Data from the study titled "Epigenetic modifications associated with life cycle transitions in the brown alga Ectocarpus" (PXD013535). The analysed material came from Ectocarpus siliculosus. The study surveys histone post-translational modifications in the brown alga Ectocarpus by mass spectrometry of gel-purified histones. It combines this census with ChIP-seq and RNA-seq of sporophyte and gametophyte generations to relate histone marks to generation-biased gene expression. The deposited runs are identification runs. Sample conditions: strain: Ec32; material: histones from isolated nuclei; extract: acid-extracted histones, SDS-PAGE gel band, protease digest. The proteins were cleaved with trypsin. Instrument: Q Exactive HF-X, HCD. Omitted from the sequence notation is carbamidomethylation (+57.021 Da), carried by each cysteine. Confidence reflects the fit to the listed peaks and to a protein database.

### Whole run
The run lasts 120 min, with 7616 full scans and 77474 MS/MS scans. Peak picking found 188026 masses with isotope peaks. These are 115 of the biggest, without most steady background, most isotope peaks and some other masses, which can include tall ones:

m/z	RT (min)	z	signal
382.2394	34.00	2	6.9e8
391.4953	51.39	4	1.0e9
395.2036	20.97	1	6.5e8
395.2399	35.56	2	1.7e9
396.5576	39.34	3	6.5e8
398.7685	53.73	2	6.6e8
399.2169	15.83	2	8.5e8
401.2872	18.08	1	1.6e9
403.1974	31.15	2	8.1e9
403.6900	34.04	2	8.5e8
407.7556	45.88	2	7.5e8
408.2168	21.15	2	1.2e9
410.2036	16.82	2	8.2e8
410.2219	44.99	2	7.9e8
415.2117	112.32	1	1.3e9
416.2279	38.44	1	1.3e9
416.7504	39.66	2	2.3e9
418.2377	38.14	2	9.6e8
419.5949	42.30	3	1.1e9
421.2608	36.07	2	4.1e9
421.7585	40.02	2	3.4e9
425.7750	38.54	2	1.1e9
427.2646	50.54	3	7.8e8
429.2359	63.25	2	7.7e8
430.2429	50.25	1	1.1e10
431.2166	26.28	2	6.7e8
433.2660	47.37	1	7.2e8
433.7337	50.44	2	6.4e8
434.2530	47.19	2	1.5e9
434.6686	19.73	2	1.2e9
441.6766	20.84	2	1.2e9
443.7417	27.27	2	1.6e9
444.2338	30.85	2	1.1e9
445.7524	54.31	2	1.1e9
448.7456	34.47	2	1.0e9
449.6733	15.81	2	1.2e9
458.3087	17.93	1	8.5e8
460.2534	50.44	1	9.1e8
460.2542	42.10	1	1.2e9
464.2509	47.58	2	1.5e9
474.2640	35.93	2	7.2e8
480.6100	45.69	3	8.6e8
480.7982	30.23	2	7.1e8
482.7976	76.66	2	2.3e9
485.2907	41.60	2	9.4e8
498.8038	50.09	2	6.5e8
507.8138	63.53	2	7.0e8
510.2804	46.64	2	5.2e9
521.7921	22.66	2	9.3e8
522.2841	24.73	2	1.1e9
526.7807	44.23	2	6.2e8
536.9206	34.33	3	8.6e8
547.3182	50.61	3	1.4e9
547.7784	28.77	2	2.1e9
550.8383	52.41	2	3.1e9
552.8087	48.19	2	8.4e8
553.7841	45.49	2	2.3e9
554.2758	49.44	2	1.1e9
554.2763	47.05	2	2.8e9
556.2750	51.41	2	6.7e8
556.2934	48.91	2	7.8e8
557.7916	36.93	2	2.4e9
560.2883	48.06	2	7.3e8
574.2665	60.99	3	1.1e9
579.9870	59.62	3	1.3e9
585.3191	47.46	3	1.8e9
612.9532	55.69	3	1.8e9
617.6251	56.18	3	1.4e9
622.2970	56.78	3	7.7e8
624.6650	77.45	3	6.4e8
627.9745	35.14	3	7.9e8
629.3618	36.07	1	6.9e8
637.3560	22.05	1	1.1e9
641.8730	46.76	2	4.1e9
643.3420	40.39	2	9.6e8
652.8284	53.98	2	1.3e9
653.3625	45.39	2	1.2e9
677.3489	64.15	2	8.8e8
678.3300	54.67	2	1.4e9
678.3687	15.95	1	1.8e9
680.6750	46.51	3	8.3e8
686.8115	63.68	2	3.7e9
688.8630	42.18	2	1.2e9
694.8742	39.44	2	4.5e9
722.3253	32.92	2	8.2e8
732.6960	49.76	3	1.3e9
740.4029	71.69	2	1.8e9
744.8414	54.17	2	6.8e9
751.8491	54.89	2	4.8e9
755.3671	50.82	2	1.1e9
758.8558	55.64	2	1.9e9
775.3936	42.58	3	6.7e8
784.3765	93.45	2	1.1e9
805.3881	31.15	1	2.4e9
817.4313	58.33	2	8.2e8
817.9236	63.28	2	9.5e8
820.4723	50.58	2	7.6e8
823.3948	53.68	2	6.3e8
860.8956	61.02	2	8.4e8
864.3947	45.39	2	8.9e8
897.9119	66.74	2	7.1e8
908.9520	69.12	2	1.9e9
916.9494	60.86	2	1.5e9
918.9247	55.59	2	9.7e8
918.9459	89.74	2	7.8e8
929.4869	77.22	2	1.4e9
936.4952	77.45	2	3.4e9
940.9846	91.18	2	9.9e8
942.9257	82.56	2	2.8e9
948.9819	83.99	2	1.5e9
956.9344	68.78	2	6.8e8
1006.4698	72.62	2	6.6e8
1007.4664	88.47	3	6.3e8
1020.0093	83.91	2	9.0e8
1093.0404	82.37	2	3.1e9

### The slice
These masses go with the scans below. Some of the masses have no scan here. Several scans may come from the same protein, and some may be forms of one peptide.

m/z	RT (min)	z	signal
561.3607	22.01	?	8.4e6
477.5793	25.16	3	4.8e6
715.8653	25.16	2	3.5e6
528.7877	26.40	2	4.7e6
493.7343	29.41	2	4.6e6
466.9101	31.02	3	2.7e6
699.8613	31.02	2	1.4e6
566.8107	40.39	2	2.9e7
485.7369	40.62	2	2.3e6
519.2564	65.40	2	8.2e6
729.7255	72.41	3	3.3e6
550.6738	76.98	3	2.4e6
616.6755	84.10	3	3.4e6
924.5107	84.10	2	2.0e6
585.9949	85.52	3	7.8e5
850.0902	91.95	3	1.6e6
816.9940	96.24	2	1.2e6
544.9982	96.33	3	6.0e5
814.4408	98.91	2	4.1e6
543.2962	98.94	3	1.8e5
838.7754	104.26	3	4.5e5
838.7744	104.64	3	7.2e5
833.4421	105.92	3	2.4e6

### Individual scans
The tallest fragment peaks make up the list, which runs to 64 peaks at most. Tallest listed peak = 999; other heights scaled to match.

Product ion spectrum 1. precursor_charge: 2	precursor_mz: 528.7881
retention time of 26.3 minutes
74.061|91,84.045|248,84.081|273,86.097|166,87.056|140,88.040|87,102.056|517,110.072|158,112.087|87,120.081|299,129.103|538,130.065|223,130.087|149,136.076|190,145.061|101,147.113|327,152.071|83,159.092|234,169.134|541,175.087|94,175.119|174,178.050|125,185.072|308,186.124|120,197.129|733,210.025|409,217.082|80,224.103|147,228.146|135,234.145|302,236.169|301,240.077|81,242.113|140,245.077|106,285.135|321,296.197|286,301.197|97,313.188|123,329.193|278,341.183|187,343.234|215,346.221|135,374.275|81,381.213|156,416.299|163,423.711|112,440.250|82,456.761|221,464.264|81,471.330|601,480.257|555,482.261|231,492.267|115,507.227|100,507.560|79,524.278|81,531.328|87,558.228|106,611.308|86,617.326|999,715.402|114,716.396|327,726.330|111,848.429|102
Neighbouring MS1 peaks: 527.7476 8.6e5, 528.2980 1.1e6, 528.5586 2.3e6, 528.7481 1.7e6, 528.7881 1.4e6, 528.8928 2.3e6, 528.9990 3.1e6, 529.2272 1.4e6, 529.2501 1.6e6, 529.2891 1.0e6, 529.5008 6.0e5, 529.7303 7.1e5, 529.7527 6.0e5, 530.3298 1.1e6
Labelled peaks: 74.061 is imm T | 84.045 is imm Q-17 | 84.081 is imm K-17 | 129.103 is y1-18 | 130.087 is y1-17 | 145.061 is b2 | 147.113 is y1 | 224.103 is b3-18 | 242.113 is b3 | 313.188 is a4 | 341.183 is b4 | 440.250 is b5 | 456.761 is y9^2+ | 617.326 is y6 | 716.396 is y7
Shortlist:
1. GSPVVPGSTQK (99%)
From: V-type proton ATPase subunit C (Esi_0048_0106, D7G2Q6)

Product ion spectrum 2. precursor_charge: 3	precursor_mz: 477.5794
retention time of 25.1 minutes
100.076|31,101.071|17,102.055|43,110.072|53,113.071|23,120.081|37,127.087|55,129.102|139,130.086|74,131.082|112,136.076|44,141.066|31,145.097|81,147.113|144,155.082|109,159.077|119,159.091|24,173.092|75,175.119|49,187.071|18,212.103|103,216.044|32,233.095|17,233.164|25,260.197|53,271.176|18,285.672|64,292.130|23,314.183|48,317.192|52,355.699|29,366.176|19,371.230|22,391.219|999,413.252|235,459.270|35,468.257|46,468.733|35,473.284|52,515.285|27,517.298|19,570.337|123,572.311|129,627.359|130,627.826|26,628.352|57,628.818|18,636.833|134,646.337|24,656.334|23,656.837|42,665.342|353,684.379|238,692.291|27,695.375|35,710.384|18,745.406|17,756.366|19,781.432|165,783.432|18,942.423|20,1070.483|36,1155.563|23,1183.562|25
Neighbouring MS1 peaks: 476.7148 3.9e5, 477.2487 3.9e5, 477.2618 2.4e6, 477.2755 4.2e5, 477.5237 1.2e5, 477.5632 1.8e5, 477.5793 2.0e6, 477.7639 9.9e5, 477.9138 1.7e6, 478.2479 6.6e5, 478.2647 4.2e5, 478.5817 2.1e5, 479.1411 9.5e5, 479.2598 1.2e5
Labelled peaks: 101.071 is imm Q | 102.055 is imm E | 129.102 is y1-18 | 130.086 is y1-17 | 131.082 is a2 | 141.066 is b2-18 | 147.113 is y1 | 159.077 is b2 | 260.197 is y2 | 371.230 is y3-17 | 515.285 is y8^2+ | 517.298 is y4 | 572.311 is y9^2+ | 627.826 is y10-18^2+ | 636.833 is y10^2+ | 646.337 is y5 | 656.334 is y11-18^2+ | 656.837 is y11-17^2+ | 665.342 is y11^2+ | 745.406 is y6
Shortlist:
1. TGENQRVEEQLK (99%)
From: V-type proton ATPase subunit C (Esi_0048_0106, D7G2Q6)

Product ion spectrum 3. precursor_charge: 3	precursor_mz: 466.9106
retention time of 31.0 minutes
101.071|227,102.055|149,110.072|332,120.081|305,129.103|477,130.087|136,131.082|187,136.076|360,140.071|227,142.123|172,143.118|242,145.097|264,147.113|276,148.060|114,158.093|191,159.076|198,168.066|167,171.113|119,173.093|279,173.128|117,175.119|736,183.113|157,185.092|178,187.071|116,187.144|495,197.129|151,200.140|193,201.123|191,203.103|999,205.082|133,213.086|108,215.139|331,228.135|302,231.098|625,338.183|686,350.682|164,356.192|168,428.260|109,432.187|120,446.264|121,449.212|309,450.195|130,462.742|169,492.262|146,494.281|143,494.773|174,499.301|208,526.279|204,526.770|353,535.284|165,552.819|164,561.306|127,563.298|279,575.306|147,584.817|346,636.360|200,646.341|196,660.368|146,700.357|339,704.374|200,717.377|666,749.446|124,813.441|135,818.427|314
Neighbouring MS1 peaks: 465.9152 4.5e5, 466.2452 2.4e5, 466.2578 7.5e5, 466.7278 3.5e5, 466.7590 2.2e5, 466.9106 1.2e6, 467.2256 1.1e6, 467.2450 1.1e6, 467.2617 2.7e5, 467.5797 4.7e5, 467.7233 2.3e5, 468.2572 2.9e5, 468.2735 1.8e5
Labelled peaks: 101.071 is imm Q | 102.055 is imm E | 110.072 is imm H | 158.093 is y1-17 | 175.119 is y1 | 203.103 is a2 | 213.086 is b2-18 | 231.098 is b2 | 350.682 is y6^2+ | 356.192 is int. VQQ | 428.260 is y4-64 | 462.742 is y8-17^2+ | 492.262 is y4 | 499.301 is y5-64 | 526.770 is y9-17^2+ | 535.284 is y9^2+ | 552.819 is y10-64^2+ | 563.298 is y5 | 584.817 is y10^2+ | 636.360 is y6-64 | 700.357 is y6 | 749.446 is y7-64 | 813.441 is y7
Shortlist:
1. TEVQQLHAGM[Oxidation]IR (99%)
From: V-type proton ATPase subunit C (Esi_0048_0106, D7G2Q6)

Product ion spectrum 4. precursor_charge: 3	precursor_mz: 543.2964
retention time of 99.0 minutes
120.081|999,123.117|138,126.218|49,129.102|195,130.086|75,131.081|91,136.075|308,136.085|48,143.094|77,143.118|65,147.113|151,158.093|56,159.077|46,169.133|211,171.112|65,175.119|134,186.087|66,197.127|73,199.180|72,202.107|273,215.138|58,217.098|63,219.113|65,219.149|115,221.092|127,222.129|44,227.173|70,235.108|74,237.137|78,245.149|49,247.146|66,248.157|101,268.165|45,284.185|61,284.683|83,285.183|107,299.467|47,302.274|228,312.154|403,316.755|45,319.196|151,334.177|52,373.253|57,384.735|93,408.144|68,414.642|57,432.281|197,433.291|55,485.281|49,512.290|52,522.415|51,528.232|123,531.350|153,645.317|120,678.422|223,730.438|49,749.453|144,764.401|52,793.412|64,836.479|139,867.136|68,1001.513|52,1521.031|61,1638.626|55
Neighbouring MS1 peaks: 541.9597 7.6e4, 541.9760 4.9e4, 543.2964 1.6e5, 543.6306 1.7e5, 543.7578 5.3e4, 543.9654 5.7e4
Labelled peaks: 120.081 is imm F | 129.102 is y1-18 | 130.086 is y1-17 | 131.081 is int. SA-28 | 136.075 is imm Y | 143.118 is int. GL-28 | 147.113 is y1 | 159.077 is int. SA | 169.133 is int. PV-28 | 171.112 is int. GL | 197.127 is int. PV | 217.098 is int. FS-18 | 219.113 is int. AF | 219.149 is int. FV-28 | 221.092 is b2 | 235.108 is int. FS | 247.146 is int. FV | 248.157 is y2 | 268.165 is int. GLP | 312.154 is int. PVD | 319.196 is y3 | 334.177 is b3 | 432.281 is y4 | 512.290 is b5-18 | 531.350 is y5 | 645.317 is b6 | 678.422 is y6 | 749.453 is y7 | 836.479 is y8
Shortlist:
1. YGLPVDFSAFVLATK (99%)
From: V-type proton ATPase subunit C (Esi_0048_0106, D7G2Q6)

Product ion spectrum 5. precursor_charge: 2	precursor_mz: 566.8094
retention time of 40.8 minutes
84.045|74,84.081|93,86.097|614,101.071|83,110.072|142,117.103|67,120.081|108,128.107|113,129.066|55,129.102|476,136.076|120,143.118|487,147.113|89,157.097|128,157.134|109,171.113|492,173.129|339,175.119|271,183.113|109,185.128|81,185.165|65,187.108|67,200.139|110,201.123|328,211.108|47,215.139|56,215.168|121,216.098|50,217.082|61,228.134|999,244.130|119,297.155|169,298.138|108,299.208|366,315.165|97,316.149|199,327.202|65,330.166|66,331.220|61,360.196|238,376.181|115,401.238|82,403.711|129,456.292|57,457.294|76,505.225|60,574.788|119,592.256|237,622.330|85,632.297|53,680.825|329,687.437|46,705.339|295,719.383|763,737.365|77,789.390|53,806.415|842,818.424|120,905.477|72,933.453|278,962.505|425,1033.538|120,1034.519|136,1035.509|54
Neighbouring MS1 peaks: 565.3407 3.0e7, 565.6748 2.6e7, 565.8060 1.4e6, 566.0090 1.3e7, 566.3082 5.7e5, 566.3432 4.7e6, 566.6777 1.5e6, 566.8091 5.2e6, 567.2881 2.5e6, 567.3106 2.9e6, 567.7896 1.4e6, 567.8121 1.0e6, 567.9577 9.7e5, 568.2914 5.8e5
Labelled peaks: 84.045 is imm Q-17 | 101.071 is imm Q | 129.066 is int. AG | 129.102 is int. GV-28 | 136.076 is imm Y | 143.118 is a2 | 157.097 is int. GV | 171.113 is b2 | 175.119 is y1 | 187.108 is int. VS | 200.139 is a3 | 228.134 is b3 | 244.130 is int. GVS | 299.208 is a4 | 315.165 is int. AGVS | 327.202 is b4 | 360.196 is y6^2+ | 403.711 is y7^2+ | 622.330 is y5 | 719.383 is y6 | 789.390 is y7-17 | 806.415 is y7 | 905.477 is y8 | 962.505 is y9 | 1033.538 is y10
Shortlist:
1. VAGVSPGQYVR (99%)
From: V-type proton ATPase subunit C (Esi_0048_0106, D7G2Q6)

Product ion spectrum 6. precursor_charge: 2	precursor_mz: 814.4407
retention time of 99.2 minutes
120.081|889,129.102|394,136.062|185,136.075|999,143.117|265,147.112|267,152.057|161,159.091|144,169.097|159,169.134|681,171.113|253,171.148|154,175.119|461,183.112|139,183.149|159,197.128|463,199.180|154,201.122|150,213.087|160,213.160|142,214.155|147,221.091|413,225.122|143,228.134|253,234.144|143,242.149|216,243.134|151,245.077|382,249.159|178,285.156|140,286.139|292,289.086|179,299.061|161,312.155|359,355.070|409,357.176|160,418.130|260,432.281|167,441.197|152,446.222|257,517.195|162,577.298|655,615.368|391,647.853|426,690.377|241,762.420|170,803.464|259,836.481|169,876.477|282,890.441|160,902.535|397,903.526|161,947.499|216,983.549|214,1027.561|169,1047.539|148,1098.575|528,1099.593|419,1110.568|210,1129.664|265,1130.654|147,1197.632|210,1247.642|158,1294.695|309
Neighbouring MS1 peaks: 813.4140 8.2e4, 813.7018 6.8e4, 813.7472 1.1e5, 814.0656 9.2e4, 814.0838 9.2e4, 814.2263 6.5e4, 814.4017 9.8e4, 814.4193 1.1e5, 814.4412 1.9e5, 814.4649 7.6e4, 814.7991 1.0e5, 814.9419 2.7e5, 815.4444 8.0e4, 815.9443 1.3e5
Same neutral mass as scan 4, at another charge and at about the same time. Shared peaks include that scan's b2, y1, y4 and y8.
Labelled peaks: 120.081 is imm F | 129.102 is y1-18 | 136.075 is imm Y | 147.112 is y1 | 221.091 is b2 | 312.155 is int. PVD | 432.281 is y4 | 647.853 is y12^2+ | 836.481 is y8 | 983.549 is y9 | 1098.575 is y10 | 1197.632 is y11 | 1294.695 is y12
Shortlist:
1. YGLPVDFSAFVLATK (99%)
From: V-type proton ATPase subunit C (Esi_0048_0106, D7G2Q6)

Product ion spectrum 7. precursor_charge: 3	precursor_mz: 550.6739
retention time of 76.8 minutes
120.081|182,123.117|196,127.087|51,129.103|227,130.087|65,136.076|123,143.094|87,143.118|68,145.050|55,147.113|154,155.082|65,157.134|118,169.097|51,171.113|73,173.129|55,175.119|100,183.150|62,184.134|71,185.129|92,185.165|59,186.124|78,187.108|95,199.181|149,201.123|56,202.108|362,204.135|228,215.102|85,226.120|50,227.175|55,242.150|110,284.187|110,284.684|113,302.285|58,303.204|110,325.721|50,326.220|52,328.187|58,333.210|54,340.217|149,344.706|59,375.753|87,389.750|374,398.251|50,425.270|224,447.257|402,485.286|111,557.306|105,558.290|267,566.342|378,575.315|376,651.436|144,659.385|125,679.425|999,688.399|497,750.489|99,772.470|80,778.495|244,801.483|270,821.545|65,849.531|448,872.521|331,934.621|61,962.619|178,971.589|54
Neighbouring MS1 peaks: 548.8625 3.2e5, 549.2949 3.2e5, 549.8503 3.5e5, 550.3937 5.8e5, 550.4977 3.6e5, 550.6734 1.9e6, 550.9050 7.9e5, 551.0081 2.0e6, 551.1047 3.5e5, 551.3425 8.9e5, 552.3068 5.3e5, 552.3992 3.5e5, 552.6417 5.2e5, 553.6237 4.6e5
Labelled peaks: 129.103 is y1-18 | 130.087 is y1-17 | 143.118 is int. VA-28 | 147.113 is y1 | 157.134 is int. AL-28 | 169.097 is int. PA | 171.113 is int. VA | 185.129 is int. AL | 186.124 is y2-18 | 187.108 is y2-17 | 199.181 is int. LI-28 | 204.135 is y2 | 227.175 is int. LI | 242.150 is int. IQ | 303.204 is y3 | 340.217 is b6^2+ | 344.706 is y7^2+ | 389.750 is b7^2+ | 398.251 is b3 | 425.270 is b8^2+ | 447.257 is y5 | 557.306 is y6-18 | 558.290 is y6-17 | 566.342 is b5 | 575.315 is y6 | 651.436 is a6 | 679.425 is b6 | 688.399 is y7 | 778.495 is b7 | 801.483 is y8 | 849.531 is b8 | 872.521 is y9 | 934.621 is a9 | 962.619 is b9 | 971.589 is y10
Shortlist:
1. QRLPALVALIQGSVGK (99%)
From: V-type proton ATPase subunit C (Esi_0048_0106, D7G2Q6)

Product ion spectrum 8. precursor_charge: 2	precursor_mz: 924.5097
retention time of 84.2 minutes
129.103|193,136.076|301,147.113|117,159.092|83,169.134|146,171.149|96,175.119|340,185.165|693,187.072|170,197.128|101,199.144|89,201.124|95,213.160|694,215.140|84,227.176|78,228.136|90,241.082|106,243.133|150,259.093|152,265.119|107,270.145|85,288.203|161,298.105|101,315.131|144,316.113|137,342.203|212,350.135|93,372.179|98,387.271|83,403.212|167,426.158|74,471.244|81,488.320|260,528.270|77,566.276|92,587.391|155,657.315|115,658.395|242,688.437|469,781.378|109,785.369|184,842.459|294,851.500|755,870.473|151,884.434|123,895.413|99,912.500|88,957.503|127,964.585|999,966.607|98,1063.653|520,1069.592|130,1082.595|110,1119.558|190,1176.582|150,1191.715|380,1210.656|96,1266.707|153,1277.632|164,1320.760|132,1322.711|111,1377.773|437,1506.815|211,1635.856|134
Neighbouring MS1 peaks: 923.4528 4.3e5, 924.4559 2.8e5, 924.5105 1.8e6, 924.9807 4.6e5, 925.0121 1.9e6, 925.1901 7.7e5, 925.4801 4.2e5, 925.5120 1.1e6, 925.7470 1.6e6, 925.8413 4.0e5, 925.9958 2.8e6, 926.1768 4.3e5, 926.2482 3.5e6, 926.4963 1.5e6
Labelled peaks: 136.076 is imm Y | 175.119 is y1 | 185.165 is a2 | 187.072 is int. EG | 201.124 is int. TV | 213.160 is b2 | 215.140 is int. LE-28 | 228.136 is int. QV | 241.082 is int. EE-18 | 243.133 is int. LE | 259.093 is int. EE | 265.119 is int. YT | 288.203 is y2 | 298.105 is int. EEG-18 | 315.131 is int. GEQ | 316.113 is int. EEG | 342.203 is b3 | 372.179 is int. LEE | 387.271 is y3 | 471.244 is b4 | 488.320 is y4 | 528.270 is b5 | 587.391 is y5 | 657.315 is b6 | 688.437 is y6 | 785.369 is b7 | 851.500 is y7 | 884.434 is b8 | 964.585 is y8 | 1063.653 is y9 | 1191.715 is y10 | 1320.760 is y11 | 1377.773 is y12 | 1506.815 is y13 | 1635.856 is y14
Shortlist:
1. VLEEGEQVLYTVTVLR (99%)
From: V-type proton ATPase subunit C (Esi_0048_0106, D7G2Q6)

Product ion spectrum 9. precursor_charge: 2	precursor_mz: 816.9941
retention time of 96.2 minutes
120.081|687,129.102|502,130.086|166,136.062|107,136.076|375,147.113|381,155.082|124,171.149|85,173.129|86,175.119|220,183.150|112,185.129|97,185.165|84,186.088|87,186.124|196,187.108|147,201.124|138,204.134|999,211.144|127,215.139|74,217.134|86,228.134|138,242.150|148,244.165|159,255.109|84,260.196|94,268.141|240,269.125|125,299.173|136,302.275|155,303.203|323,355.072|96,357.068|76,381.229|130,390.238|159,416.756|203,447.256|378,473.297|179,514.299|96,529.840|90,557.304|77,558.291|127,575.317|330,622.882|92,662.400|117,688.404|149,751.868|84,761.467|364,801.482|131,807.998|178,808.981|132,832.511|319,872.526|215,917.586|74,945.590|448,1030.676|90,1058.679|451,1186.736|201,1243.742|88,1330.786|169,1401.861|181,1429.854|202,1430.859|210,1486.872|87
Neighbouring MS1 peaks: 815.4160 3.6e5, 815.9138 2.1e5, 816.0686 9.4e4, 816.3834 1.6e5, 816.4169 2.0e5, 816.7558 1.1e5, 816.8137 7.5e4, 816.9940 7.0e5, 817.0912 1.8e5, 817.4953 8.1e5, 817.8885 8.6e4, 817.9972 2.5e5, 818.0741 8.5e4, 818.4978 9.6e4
Against scan 7, this peptide measures about 17.03 Da lighter. The peaks in common include scan 7's y1, y2, y3, y5, y6, y7, y8 and y9. Shifted by that mass, divided by the ion's charge: scan 7's b3 to 381.229, b6 to 662.400, b7 to 761.467, b8 to 832.511, b8^2+ to 416.756.
Labelled peaks: 129.102 is y1-18 | 130.086 is y1-17 | 147.113 is y1 | 183.150 is int. LP-28 | 185.129 is int. AL | 186.088 is int. QG | 186.124 is y2-18 | 187.108 is y2-17 | 204.134 is y2 | 211.144 is int. LP | 242.150 is int. IQ | 268.141 is b2 | 299.173 is int. IQG | 303.203 is y3 | 381.229 is b3 | 390.238 is y4 | 416.756 is b8^2+ | 447.256 is y5 | 473.297 is b9^2+ | 529.840 is b10^2+ | 557.304 is y6-18 | 558.291 is y6-17 | 575.317 is y6 | 662.400 is b6 | 688.404 is y7 | 761.467 is b7 | 801.482 is y8 | 807.998 is precursor-18^2+ | 832.511 is b8 | 872.526 is y9 | 945.590 is b9 | 1030.676 is a10 | 1058.679 is b10 | 1186.736 is b11 | 1243.742 is b12 | 1330.786 is b13 | 1401.861 is a14 | 1429.854 is b14 | 1430.859 is b14 isotope | 1486.872 is b15
Shortlist:
1. [Gln->pyro-Glu]-QRLPALVALIQGSVGK (99%)
From: V-type proton ATPase subunit C (Esi_0048_0106, D7G2Q6)

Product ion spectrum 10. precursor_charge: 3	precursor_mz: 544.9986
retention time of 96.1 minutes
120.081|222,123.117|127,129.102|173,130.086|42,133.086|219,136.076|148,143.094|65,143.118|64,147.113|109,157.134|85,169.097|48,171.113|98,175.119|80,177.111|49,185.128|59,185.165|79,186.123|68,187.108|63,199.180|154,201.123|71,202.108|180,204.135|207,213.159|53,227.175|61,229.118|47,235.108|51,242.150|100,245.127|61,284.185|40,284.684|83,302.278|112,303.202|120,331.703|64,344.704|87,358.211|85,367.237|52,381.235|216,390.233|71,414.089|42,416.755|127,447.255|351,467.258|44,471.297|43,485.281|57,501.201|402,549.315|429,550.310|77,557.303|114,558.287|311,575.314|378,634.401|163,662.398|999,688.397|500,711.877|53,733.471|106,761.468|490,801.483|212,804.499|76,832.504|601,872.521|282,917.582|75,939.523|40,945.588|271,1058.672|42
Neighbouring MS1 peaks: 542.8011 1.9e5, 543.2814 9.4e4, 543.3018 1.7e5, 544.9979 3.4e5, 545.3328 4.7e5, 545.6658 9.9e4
Same neutral mass as scan 9, in a different charge state and at about the same time. Shared peaks include scan 9's y2, y3, y4, y5, y6, y7, y8 and y9.
Labelled peaks: 129.102 is y1-18 | 130.086 is y1-17 | 143.118 is int. VA-28 | 147.113 is y1 | 157.134 is int. AL-28 | 169.097 is int. PA | 171.113 is int. VA | 185.128 is int. AL | 185.165 is int. LV-28 | 186.123 is y2-18 | 187.108 is y2-17 | 199.180 is int. LI-28 | 204.135 is y2 | 213.159 is int. LV | 227.175 is int. LI | 242.150 is int. IQ | 303.202 is y3 | 331.703 is b6^2+ | 344.704 is y7^2+ | 381.235 is b7^2+ | 390.233 is y4 | 416.755 is b8^2+ | 447.255 is y5 | 549.315 is b5 | 557.303 is y6-18 | 558.287 is y6-17 | 575.314 is y6 | 634.401 is a6 | 662.398 is b6 | 688.397 is y7 | 733.471 is a7 | 761.468 is b7 | 801.483 is y8 | 832.504 is b8 | 872.521 is y9 | 945.588 is b9 | 1058.672 is b10
Shortlist:
1. [Gln->pyro-Glu]-QRLPALVALIQGSVGK (99%)
From: V-type proton ATPase subunit C (Esi_0048_0106, D7G2Q6)

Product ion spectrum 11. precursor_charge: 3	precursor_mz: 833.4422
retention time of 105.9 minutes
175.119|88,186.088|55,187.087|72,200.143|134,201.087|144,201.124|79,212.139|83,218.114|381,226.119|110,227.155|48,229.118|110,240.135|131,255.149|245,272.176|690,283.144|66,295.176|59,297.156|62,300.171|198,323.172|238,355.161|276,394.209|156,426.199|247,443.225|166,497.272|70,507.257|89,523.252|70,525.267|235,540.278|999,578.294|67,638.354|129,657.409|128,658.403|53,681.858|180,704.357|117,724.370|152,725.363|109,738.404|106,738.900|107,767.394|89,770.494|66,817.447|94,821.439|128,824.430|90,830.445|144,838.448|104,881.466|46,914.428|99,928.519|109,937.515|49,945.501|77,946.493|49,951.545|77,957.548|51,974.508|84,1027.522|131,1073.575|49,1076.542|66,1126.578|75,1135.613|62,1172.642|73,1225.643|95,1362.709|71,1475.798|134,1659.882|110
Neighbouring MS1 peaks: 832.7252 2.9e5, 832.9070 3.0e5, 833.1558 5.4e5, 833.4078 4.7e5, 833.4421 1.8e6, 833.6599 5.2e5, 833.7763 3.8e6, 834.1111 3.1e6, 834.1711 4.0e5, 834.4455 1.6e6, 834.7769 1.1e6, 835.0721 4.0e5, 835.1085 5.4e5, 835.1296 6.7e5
Labelled peaks: 175.119 is y1 | 201.124 is a2 | 229.118 is b2 | 704.357 is y6 | 817.447 is y7 | 881.466 is y16^2+ | 945.501 is y8 | 1076.542 is y9 | 1135.613 is y21^2+
Shortlist:
1. VEVPALQVGTLDSLMQLSDDLVR (90%)
From: V-type proton ATPase subunit C (Esi_0048_0106, D7G2Q6)

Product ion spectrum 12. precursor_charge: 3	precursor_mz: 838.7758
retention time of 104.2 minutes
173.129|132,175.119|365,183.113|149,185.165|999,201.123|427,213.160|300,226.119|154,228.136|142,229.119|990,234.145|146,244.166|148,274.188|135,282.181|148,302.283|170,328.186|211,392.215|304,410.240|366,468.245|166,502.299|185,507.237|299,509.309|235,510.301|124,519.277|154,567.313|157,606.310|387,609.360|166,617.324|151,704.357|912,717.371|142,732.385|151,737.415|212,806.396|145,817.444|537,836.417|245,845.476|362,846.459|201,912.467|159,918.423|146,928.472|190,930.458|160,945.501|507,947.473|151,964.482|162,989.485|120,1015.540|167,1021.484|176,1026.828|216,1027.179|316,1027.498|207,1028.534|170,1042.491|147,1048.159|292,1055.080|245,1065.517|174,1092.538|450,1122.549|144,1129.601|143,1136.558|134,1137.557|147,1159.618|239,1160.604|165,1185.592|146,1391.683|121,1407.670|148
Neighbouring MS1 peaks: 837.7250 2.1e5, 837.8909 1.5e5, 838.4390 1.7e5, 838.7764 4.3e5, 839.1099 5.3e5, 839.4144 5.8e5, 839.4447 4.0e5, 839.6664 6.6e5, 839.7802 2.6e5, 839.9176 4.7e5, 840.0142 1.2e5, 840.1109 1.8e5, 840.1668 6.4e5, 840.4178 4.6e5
Compared with scan 11, the neutral mass is about 16.00 Da heavier. Recurring here: scan 11's b2, y1, y6, y7 and y8. Moved by the same mass: that scan's y9 to 1092.538.
Labelled peaks: 175.119 is y1 | 201.123 is a2 | 229.119 is b2 | 274.188 is y2 | 282.181 is int. PAL | 328.186 is b3 | 410.240 is int. PALQ | 502.299 is y4 | 509.309 is int. PALQV | 609.360 is b6 | 617.324 is y5 | 704.357 is y6 | 737.415 is b7 | 817.444 is y7 | 928.472 is y8-17 | 945.501 is y8 | 1028.534 is y9-64 | 1092.538 is y9 | 1407.670 is y12
Shortlist:
1. VEVPALQVGTLDSLM[Oxidation]QLSDDLVR (99%)
From: V-type proton ATPase subunit C (Esi_0048_0106, D7G2Q6)
Looks chimeric with: VINDNFGIKEALM[Oxidation]TTVHAM[Oxidation]TATQMVVDGTSK, charge 4, m/z 839.41; its peaks: 213.160 is b2 | 234.145 is y2 | 392.215 is y4 | 507.237 is y5 | 606.310 is y6 | 836.417 is y8 | 964.482 is y9 | 1136.558 is y11

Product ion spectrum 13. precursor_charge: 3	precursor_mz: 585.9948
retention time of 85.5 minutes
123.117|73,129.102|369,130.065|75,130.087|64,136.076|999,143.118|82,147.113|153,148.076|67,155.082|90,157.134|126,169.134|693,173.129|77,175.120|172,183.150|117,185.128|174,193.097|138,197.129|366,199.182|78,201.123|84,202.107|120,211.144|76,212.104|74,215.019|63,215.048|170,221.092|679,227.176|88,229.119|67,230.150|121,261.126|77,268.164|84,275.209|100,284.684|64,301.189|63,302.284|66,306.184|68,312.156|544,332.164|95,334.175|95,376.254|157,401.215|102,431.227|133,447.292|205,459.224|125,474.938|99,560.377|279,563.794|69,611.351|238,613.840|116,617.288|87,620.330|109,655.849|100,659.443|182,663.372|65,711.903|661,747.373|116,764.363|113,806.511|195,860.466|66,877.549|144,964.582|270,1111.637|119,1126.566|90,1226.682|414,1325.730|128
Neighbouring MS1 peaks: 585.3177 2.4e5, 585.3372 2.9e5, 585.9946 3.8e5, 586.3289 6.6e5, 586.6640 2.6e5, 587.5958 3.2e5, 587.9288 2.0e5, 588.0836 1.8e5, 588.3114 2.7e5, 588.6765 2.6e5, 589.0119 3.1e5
Compared with scan 4, the neutral mass is about 128.10 Da heavier. Shared peaks include that scan's b2, b3 and y1. Shifted by that mass: scan 4's y2 to 376.254 (y3 here), y3 to 447.292 (y4 here), y4 to 560.377 (y5 here), y5 to 659.443 (y6 here), y6 to 806.511 (y7 here).
Labelled peaks: 129.102 is y1-18 | 130.087 is y1-17 | 136.076 is imm Y | 147.113 is y1 | 157.134 is int. LA-28 | 169.134 is int. PV-28 | 183.150 is int. LP-28 | 185.128 is int. LA | 193.097 is a2 | 197.129 is int. PV | 211.144 is int. LP | 221.092 is b2 | 230.150 is int. TK | 268.164 is int. GLP | 275.209 is y2 | 301.189 is int. ATK | 306.184 is a3 | 312.156 is int. PVD | 334.175 is b3 | 376.254 is y3 | 431.227 is b4 | 447.292 is y4 | 459.224 is int. PVDF | 474.938 is y13^3+ | 560.377 is y5 | 613.840 is y11^2+ | 617.288 is int. PVDFSA | 659.443 is y6 | 663.372 is y12^2+ | 711.903 is y13^2+ | 806.511 is y7 | 877.549 is y8 | 964.582 is y9 | 1111.637 is y10 | 1226.682 is y11 | 1325.730 is y12
Shortlist:
1. YGLPVDFSAFVLATKK (99%)
From: V-type proton ATPase subunit C (Esi_0048_0106, D7G2Q6)

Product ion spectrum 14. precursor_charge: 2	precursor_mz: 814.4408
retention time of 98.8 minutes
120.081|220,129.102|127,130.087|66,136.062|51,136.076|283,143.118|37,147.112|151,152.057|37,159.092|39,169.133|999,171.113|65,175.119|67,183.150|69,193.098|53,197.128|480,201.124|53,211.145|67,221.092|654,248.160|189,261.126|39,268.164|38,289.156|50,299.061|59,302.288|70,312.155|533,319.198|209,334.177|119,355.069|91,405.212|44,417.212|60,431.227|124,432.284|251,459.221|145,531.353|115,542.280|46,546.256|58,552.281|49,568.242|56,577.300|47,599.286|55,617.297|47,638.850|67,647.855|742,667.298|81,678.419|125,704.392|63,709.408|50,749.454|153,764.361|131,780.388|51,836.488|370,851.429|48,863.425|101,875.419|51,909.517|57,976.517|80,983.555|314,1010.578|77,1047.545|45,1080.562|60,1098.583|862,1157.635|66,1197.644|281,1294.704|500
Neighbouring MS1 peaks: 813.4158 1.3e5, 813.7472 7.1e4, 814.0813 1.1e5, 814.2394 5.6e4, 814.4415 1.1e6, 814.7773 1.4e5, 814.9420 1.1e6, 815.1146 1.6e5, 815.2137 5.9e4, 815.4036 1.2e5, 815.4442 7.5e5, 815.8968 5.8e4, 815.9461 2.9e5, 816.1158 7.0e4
Same precursor as scan 6 and at about the same time. The peaks in common include that scan's y1, y4, y8, y9, y10, y11, y12 and y12^2+.
Labelled peaks: 120.081 is imm F | 129.102 is y1-18 | 130.087 is y1-17 | 136.076 is imm Y | 143.118 is int. GL-28 | 147.112 is y1 | 169.133 is int. PV-28 | 171.113 is int. GL | 183.150 is int. LP-28 | 193.098 is a2 | 197.128 is int. PV | 211.145 is int. LP | 221.092 is b2 | 248.160 is y2 | 268.164 is int. GLP | 312.155 is int. PVD | 319.198 is y3 | 334.177 is b3 | 405.212 is int. SAFV | 431.227 is b4 | 432.284 is y4 | 459.221 is int. PVDF | 531.353 is y5 | 546.256 is int. PVDFS | 638.850 is y12-18^2+ | 647.855 is y12^2+ | 678.419 is y6 | 704.392 is y13^2+ | 749.454 is y7 | 836.488 is y8 | 983.555 is y9 | 1080.562 is y10-18 | 1098.583 is y10 | 1197.644 is y11 | 1294.704 is y12
Shortlist:
1. YGLPVDFSAFVLATK (99%)
From: V-type proton ATPase subunit C (Esi_0048_0106, D7G2Q6)

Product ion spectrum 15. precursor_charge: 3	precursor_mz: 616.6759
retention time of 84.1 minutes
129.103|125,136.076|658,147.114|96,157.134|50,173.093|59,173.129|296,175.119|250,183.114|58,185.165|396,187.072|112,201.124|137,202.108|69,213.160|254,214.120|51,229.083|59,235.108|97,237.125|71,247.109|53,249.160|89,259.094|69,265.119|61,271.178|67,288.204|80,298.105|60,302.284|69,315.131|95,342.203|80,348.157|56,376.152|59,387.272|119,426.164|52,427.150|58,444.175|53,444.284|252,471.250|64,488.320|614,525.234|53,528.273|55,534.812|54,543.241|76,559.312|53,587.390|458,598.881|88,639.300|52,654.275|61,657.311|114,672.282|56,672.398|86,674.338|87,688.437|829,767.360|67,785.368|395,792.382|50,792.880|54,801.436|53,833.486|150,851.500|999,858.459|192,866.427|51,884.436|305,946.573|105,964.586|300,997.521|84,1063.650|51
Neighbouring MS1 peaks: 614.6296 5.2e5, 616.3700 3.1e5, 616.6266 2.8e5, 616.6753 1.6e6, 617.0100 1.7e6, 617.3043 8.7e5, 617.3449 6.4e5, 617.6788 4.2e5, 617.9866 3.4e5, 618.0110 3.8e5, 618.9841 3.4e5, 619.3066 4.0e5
Same neutral mass as scan 8, at another charge and at about the same time. Shared peaks include that scan's y2, y3, y4, y5, y6, y7, y8 and y9.
Labelled peaks: 136.076 is imm Y | 173.129 is int. TV-28 | 175.119 is y1 | 183.114 is int. TV-18 | 185.165 is a2 | 187.072 is int. EG | 201.124 is int. TV | 213.160 is b2 | 237.125 is int. YT-28 | 247.109 is int. YT-18 | 259.094 is int. EE | 265.119 is int. YT | 271.178 is y2-17 | 288.204 is y2 | 315.131 is int. GEQ | 342.203 is b3 | 387.272 is y3 | 444.175 is int. EGEQ | 471.250 is b4 | 488.320 is y4 | 528.273 is b5 | 587.390 is y5 | 639.300 is b6-18 | 657.311 is b6 | 688.437 is y6 | 767.360 is b7-18 | 785.368 is b7 | 833.486 is y7-18 | 851.500 is y7 | 866.427 is b8-18 | 884.436 is b8 | 946.573 is y8-18 | 964.586 is y8 | 997.521 is b9 | 1063.650 is y9
Shortlist:
1. VLEEGEQVLYTVTVLR (99%)
From: V-type proton ATPase subunit C (Esi_0048_0106, D7G2Q6)

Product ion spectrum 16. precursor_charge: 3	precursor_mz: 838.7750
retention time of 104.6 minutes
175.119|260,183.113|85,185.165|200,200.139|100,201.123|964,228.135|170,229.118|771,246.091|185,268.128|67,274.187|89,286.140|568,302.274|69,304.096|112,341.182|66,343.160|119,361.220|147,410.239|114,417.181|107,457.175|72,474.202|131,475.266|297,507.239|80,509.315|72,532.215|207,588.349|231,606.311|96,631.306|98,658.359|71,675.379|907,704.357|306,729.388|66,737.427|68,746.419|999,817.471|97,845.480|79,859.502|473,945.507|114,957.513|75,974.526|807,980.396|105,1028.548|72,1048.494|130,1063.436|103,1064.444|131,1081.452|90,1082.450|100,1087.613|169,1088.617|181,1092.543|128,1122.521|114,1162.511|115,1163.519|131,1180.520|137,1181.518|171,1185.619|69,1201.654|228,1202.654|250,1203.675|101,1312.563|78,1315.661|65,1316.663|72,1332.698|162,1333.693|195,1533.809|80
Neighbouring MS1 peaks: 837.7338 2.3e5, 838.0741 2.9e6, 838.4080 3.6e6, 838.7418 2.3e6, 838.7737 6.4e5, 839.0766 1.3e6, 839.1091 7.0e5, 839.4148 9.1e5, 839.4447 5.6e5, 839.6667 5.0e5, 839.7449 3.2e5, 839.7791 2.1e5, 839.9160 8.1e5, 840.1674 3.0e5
Same precursor as scan 12 and at about the same time. The peaks in common include that scan's b2, b7, y1, y2, y6, y8 and y9.
Labelled peaks: 175.119 is y1 | 201.123 is a2 | 229.118 is b2 | 274.187 is y2 | 410.239 is int. PALQ | 704.357 is y6 | 737.427 is b7 | 945.507 is y8 | 1092.543 is y9
Shortlist:
1. VEVPALQVGTLDSLM[Oxidation]QLSDDLVR (90%)
From: V-type proton ATPase subunit C (Esi_0048_0106, D7G2Q6)
Looks chimeric with: DLGMDPSTYTVMNLDLASLNSVR, charge 3, m/z 838.07; its peaks: 286.140 is b3 | 361.220 is y3 | 417.181 is b4 | 475.266 is y4 | 588.349 is y5 | 675.379 is y6 | 746.419 is y7 | 859.502 is y8 | 974.526 is y9 | 1081.452 is b10 | 1087.613 is y10 | 1180.520 is b11 | 1201.654 is y11 | 1332.698 is y12

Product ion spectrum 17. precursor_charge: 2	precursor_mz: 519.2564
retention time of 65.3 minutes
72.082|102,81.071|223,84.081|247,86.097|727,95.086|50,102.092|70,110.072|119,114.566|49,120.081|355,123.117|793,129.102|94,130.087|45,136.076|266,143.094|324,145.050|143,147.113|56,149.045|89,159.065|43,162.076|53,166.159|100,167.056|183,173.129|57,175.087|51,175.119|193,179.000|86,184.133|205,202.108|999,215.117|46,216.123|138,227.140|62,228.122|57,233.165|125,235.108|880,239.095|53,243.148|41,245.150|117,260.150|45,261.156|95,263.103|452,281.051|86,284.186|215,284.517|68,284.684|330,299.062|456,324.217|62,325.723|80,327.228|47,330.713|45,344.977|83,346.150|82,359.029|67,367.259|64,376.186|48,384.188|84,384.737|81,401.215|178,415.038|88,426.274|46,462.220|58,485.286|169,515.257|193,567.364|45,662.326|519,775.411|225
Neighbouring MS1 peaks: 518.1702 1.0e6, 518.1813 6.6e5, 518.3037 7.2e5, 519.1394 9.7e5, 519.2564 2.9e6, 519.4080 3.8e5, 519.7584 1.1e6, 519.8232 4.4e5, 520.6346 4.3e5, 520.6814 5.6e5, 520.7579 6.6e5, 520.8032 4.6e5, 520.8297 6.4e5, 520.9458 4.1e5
Labelled peaks: 86.097 is imm L/I | 120.081 is imm F | 175.119 is y1 | 235.108 is a2 | 263.103 is b2 | 376.186 is b3 | 384.188 is y3-17 | 401.215 is y3 | 515.257 is y4 | 662.326 is y5 | 775.411 is y6
Shortlist:
1. DFIFNPER (85%)
From: V-type proton ATPase subunit C (Esi_0048_0106, D7G2Q6)

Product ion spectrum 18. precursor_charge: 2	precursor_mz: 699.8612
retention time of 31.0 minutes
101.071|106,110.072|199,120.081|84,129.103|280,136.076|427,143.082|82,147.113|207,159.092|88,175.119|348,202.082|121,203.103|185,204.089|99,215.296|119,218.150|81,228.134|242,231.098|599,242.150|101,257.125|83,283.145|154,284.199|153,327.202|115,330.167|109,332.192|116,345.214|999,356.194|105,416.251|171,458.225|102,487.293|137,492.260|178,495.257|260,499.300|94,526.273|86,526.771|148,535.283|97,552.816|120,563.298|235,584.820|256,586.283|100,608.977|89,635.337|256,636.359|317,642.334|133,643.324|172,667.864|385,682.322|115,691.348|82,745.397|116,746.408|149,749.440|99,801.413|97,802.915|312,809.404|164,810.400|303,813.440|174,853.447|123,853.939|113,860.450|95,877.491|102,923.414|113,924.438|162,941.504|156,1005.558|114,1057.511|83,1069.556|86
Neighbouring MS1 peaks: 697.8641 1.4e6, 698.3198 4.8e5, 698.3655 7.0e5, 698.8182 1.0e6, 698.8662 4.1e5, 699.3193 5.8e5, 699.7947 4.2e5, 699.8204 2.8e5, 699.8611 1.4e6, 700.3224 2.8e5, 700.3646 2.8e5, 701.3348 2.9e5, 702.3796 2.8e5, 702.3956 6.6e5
The same neutral mass as scan 3, at another charge and at about the same time. Recurring here: that scan's b2, y1, y4, y5, y7, y9^2+ and y10^2+.
Labelled peaks: 101.071 is imm Q | 110.072 is imm H | 175.119 is y1 | 203.103 is a2 | 231.098 is b2 | 330.167 is b3 | 356.194 is int. VQQ | 458.225 is b4 | 492.260 is y4 | 499.300 is y5-64 | 526.771 is y9-17^2+ | 535.283 is y9^2+ | 552.816 is y10-64^2+ | 563.298 is y5 | 584.820 is y10^2+ | 586.283 is b5 | 636.359 is y6-64 | 667.864 is precursor-64^2+ | 691.348 is precursor-17^2+ | 749.440 is y7-64 | 813.440 is y7 | 941.504 is y8 | 1005.558 is y9-64 | 1069.556 is y9
Shortlist:
1. TEVQQLHAGM[Oxidation]IR (99%)
From: V-type proton ATPase subunit C (Esi_0048_0106, D7G2Q6)

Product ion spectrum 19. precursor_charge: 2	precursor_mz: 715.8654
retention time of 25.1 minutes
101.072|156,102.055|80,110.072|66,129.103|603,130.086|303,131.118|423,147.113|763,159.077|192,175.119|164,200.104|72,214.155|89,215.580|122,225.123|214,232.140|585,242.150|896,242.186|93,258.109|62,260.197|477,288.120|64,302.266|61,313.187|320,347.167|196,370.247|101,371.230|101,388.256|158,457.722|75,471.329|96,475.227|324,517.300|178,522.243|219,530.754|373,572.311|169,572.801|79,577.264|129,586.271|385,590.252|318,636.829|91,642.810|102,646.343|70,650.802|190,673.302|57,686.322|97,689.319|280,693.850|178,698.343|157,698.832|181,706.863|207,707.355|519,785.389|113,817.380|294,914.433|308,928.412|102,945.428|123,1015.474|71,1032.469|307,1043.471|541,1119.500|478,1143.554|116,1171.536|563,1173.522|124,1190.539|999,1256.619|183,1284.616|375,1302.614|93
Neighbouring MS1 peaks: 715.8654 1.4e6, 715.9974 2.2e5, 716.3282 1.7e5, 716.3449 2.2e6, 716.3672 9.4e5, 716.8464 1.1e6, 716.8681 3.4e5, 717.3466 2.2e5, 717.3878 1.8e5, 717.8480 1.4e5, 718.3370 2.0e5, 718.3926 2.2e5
Same neutral mass as scan 2, at another charge and at about the same time. The peaks in common include scan 2's b2, y1, y2, y4, y5, y9^2+ and y10^2+.
Labelled peaks: 101.072 is imm Q | 102.055 is imm E | 129.103 is y1-18 | 130.086 is y1-17 | 147.113 is y1 | 159.077 is b2 | 242.186 is y2-18 | 260.197 is y2 | 288.120 is b3 | 370.247 is y3-18 | 371.230 is y3-17 | 388.256 is y3 | 457.722 is b8^2+ | 517.300 is y4 | 522.243 is b9^2+ | 572.311 is y9^2+ | 577.264 is b10-18^2+ | 586.271 is b10^2+ | 636.829 is y10^2+ | 642.810 is b11^2+ | 646.343 is y5 | 686.322 is b6 | 706.863 is precursor-18^2+ | 707.355 is precursor-17^2+ | 785.389 is b7 | 914.433 is b8 | 1043.471 is b9 | 1171.536 is b10 | 1256.619 is a11 | 1284.616 is b11
Shortlist:
1. TGENQRVEEQLK (99%)
From: V-type proton ATPase subunit C (Esi_0048_0106, D7G2Q6)

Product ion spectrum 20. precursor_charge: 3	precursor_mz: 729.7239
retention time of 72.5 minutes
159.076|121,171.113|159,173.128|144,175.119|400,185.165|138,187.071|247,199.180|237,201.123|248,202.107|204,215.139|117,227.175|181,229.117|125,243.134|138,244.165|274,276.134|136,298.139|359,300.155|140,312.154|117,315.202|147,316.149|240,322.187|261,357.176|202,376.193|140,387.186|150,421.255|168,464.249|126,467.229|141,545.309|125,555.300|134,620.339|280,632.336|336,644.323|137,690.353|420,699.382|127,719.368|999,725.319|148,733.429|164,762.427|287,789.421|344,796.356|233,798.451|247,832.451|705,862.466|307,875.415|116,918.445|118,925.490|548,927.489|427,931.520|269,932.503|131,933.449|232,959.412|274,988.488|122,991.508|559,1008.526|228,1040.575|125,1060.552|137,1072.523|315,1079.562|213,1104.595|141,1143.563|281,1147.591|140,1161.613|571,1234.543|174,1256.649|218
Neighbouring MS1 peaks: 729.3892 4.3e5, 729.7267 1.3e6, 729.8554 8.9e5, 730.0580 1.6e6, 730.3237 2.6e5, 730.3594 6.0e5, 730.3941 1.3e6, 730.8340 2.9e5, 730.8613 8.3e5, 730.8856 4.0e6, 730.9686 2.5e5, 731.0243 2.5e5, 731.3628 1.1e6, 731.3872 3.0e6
Labelled peaks: 175.119 is y1 | 464.249 is b9^2+ | 545.309 is y4 | 555.300 is b11-18^2+ | 632.336 is y5 | 699.382 is b7 | 719.368 is y6 | 798.451 is b8 | 832.451 is y7 | 927.489 is b9 | 931.520 is y8 | 1040.575 is b10 | 1147.591 is y10 | 1256.649 is b12
Shortlist:
1. KGNNLATVELSEVLSSEQLR (99%)
From: V-type proton ATPase subunit C (Esi_0048_0106, D7G2Q6)
Looks chimeric with: DSLAM[Oxidation]YNNLVFR, charge 2, m/z 729.86; its peaks: 316.149 is b3 | 322.187 is y2 | 387.186 is b4 | 421.255 is y3 | 762.427 is y6 | 925.490 is y7 | 1072.523 is y8 | 1143.563 is y9

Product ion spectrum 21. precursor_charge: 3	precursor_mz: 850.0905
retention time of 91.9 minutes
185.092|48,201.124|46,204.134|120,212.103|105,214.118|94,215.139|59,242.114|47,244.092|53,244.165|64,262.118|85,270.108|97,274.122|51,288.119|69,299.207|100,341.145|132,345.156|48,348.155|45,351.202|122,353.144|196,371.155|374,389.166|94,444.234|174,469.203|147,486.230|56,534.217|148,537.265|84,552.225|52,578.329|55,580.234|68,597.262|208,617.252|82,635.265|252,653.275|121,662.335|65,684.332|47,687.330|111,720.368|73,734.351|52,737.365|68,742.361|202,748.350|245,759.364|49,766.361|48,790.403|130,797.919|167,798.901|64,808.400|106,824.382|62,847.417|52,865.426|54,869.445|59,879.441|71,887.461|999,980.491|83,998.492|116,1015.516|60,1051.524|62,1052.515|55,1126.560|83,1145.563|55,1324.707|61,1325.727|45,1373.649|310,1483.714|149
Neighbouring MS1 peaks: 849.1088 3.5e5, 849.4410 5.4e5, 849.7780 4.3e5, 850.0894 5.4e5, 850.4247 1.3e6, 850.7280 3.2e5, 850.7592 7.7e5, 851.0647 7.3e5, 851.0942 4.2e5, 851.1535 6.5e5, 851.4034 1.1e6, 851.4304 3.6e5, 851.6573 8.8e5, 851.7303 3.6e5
Labelled peaks: 201.124 is int. SL | 204.134 is y2 | 212.103 is int. PN | 215.139 is int. TL | 244.092 is int. NE | 270.108 is b3-18 | 288.119 is b3 | 341.145 is int. PNE | 351.202 is y3 | 371.155 is b4-18 | 389.166 is b4 | 444.234 is y8^2+ | 469.203 is int. PNEQ | 534.217 is b5-18 | 537.265 is int. PPDQV | 552.225 is b5 | 578.329 is y5 | 597.262 is int. PNEQQ | 635.265 is b6-18 | 653.275 is b6 | 684.332 is int. PPDQVF | 742.361 is y13^2+ | 748.350 is b7-18 | 766.361 is b7 | 790.403 is y7 | 798.901 is y14^2+ | 847.417 is b8-18 | 865.426 is b8 | 869.445 is y8-18 | 887.461 is y8 | 998.492 is y9-17 | 1015.516 is y9 | 1126.560 is y10-17 | 1483.714 is y13
Shortlist:
1. [Acetyl]-SGTTYTLVSLPNEQQPPDQVFGK (99%)
From: V-type proton ATPase subunit C (Esi_0048_0106, D7G2Q6)

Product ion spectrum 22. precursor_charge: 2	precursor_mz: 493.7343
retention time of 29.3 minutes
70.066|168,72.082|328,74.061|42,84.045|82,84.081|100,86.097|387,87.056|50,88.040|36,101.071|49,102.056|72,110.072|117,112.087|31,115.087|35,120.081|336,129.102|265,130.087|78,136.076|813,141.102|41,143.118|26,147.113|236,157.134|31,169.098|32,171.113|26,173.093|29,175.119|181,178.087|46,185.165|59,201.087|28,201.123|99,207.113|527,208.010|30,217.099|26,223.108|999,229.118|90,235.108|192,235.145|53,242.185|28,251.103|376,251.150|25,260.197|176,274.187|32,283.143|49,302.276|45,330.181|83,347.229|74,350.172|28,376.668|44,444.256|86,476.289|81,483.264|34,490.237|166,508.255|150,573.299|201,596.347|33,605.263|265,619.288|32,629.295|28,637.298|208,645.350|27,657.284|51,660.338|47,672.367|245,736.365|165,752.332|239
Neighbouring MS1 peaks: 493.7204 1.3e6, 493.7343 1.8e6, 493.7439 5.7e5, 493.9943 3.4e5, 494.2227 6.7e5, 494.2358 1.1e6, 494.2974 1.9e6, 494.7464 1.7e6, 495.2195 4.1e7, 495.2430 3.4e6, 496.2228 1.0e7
Labelled peaks: 72.082 is imm V | 84.045 is imm E-18 | 102.056 is imm E | 112.087 is imm R-17 | 136.076 is imm Y | 175.119 is y1 | 223.108 is a2 | 251.103 is b2 | 350.172 is b3 | 444.256 is y4-64 | 508.255 is y4 | 573.299 is y5-64 | 619.288 is y5-18 | 637.298 is y5 | 672.367 is y6-64 | 736.365 is y6
Shortlist:
1. SYVESVM[Oxidation]R (98%)
From: V-type proton ATPase subunit C (Esi_0048_0106, D7G2Q6)

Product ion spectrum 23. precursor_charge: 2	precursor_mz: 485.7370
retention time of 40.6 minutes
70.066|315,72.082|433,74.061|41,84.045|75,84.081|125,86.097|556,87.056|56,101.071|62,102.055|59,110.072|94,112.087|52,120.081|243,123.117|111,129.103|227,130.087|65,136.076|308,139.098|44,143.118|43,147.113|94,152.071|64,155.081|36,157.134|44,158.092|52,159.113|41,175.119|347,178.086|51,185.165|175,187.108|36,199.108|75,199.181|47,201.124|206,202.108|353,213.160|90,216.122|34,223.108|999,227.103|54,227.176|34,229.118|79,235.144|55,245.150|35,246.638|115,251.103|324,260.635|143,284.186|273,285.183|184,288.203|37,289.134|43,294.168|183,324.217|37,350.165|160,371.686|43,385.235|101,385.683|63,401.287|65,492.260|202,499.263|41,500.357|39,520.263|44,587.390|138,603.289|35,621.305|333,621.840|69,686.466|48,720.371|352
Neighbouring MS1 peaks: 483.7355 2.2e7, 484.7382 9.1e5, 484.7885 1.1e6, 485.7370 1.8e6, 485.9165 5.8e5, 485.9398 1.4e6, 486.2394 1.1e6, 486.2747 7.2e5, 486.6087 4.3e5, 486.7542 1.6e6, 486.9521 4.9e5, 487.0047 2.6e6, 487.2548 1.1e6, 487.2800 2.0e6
Against scan 22, this peptide measures about 15.99 Da lighter. Shared peaks include scan 22's b2 and y1. Shifted by that mass: that scan's y4 to 492.260, y5 to 621.305, y6 to 720.371.
Labelled peaks: 72.082 is imm V | 84.045 is imm E-18 | 102.055 is imm E | 112.087 is imm R-17 | 136.076 is imm Y | 158.092 is y1-17 | 159.113 is int. SV-28 | 175.119 is y1 | 187.108 is int. SV | 201.124 is int. VE-28 | 223.108 is a2 | 229.118 is int. VE | 251.103 is b2 | 289.134 is y2-17 | 492.260 is y4 | 603.289 is y5-18 | 621.305 is y5 | 720.371 is y6
Shortlist:
1. SYVESVMR (99%)
From: V-type proton ATPase subunit C (Esi_0048_0106, D7G2Q6)

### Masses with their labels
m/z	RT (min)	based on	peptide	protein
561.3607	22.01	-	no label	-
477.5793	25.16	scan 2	TGENQRVEEQLK	V-type proton ATPase subunit C (D7G2Q6)
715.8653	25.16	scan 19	TGENQRVEEQLK	V-type proton ATPase subunit C (D7G2Q6)
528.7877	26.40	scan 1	GSPVVPGSTQK	V-type proton ATPase subunit C (D7G2Q6)
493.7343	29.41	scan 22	SYVESVM[Oxidation]R	V-type proton ATPase subunit C (D7G2Q6)
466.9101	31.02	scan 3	TEVQQLHAGM[Oxidation]IR	V-type proton ATPase subunit C (D7G2Q6)
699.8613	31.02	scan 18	TEVQQLHAGM[Oxidation]IR	V-type proton ATPase subunit C (D7G2Q6)
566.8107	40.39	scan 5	VAGVSPGQYVR	V-type proton ATPase subunit C (D7G2Q6)
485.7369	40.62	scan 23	SYVESVMR	V-type proton ATPase subunit C (D7G2Q6)
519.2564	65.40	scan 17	DFIFNPER	V-type proton ATPase subunit C (D7G2Q6)
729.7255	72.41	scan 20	KGNNLATVELSEVLSSEQLR	V-type proton ATPase subunit C (D7G2Q6)
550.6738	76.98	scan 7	QRLPALVALIQGSVGK	V-type proton ATPase subunit C (D7G2Q6)
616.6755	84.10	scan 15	VLEEGEQVLYTVTVLR	V-type proton ATPase subunit C (D7G2Q6)
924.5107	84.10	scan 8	VLEEGEQVLYTVTVLR	V-type proton ATPase subunit C (D7G2Q6)
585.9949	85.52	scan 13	YGLPVDFSAFVLATKK	V-type proton ATPase subunit C (D7G2Q6)
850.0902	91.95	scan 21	[Acetyl]-SGTTYTLVSLPNEQQPPDQVFGK	V-type proton ATPase subunit C (D7G2Q6)
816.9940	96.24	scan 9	[Gln->pyro-Glu]-QRLPALVALIQGSVGK	V-type proton ATPase subunit C (D7G2Q6)
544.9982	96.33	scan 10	[Gln->pyro-Glu]-QRLPALVALIQGSVGK	V-type proton ATPase subunit C (D7G2Q6)
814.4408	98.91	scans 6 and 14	YGLPVDFSAFVLATK	V-type proton ATPase subunit C (D7G2Q6)
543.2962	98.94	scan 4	YGLPVDFSAFVLATK	V-type proton ATPase subunit C (D7G2Q6)
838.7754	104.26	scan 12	VEVPALQVGTLDSLM[Oxidation]QLSDDLVR	V-type proton ATPase subunit C (D7G2Q6)
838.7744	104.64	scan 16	VEVPALQVGTLDSLM[Oxidation]QLSDDLVR	V-type proton ATPase subunit C (D7G2Q6)
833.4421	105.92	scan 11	VEVPALQVGTLDSLMQLSDDLVR	V-type proton ATPase subunit C (D7G2Q6)

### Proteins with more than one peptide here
- Scans 1, 2, 3, 4, 5, 6, 7, 8, 9, 10, 11, 12, 13, 14, 15, 16, 17, 18, 19, 20, 21, 22 and 23: 13 peptides of V-type proton ATPase subunit C (Esi_0048_0106, D7G2Q6). These scans cover residues 2-24, 39-61, 90-100, 113-128, 154-173, 245-271, 309-340 and 361-384 of its 438 residues.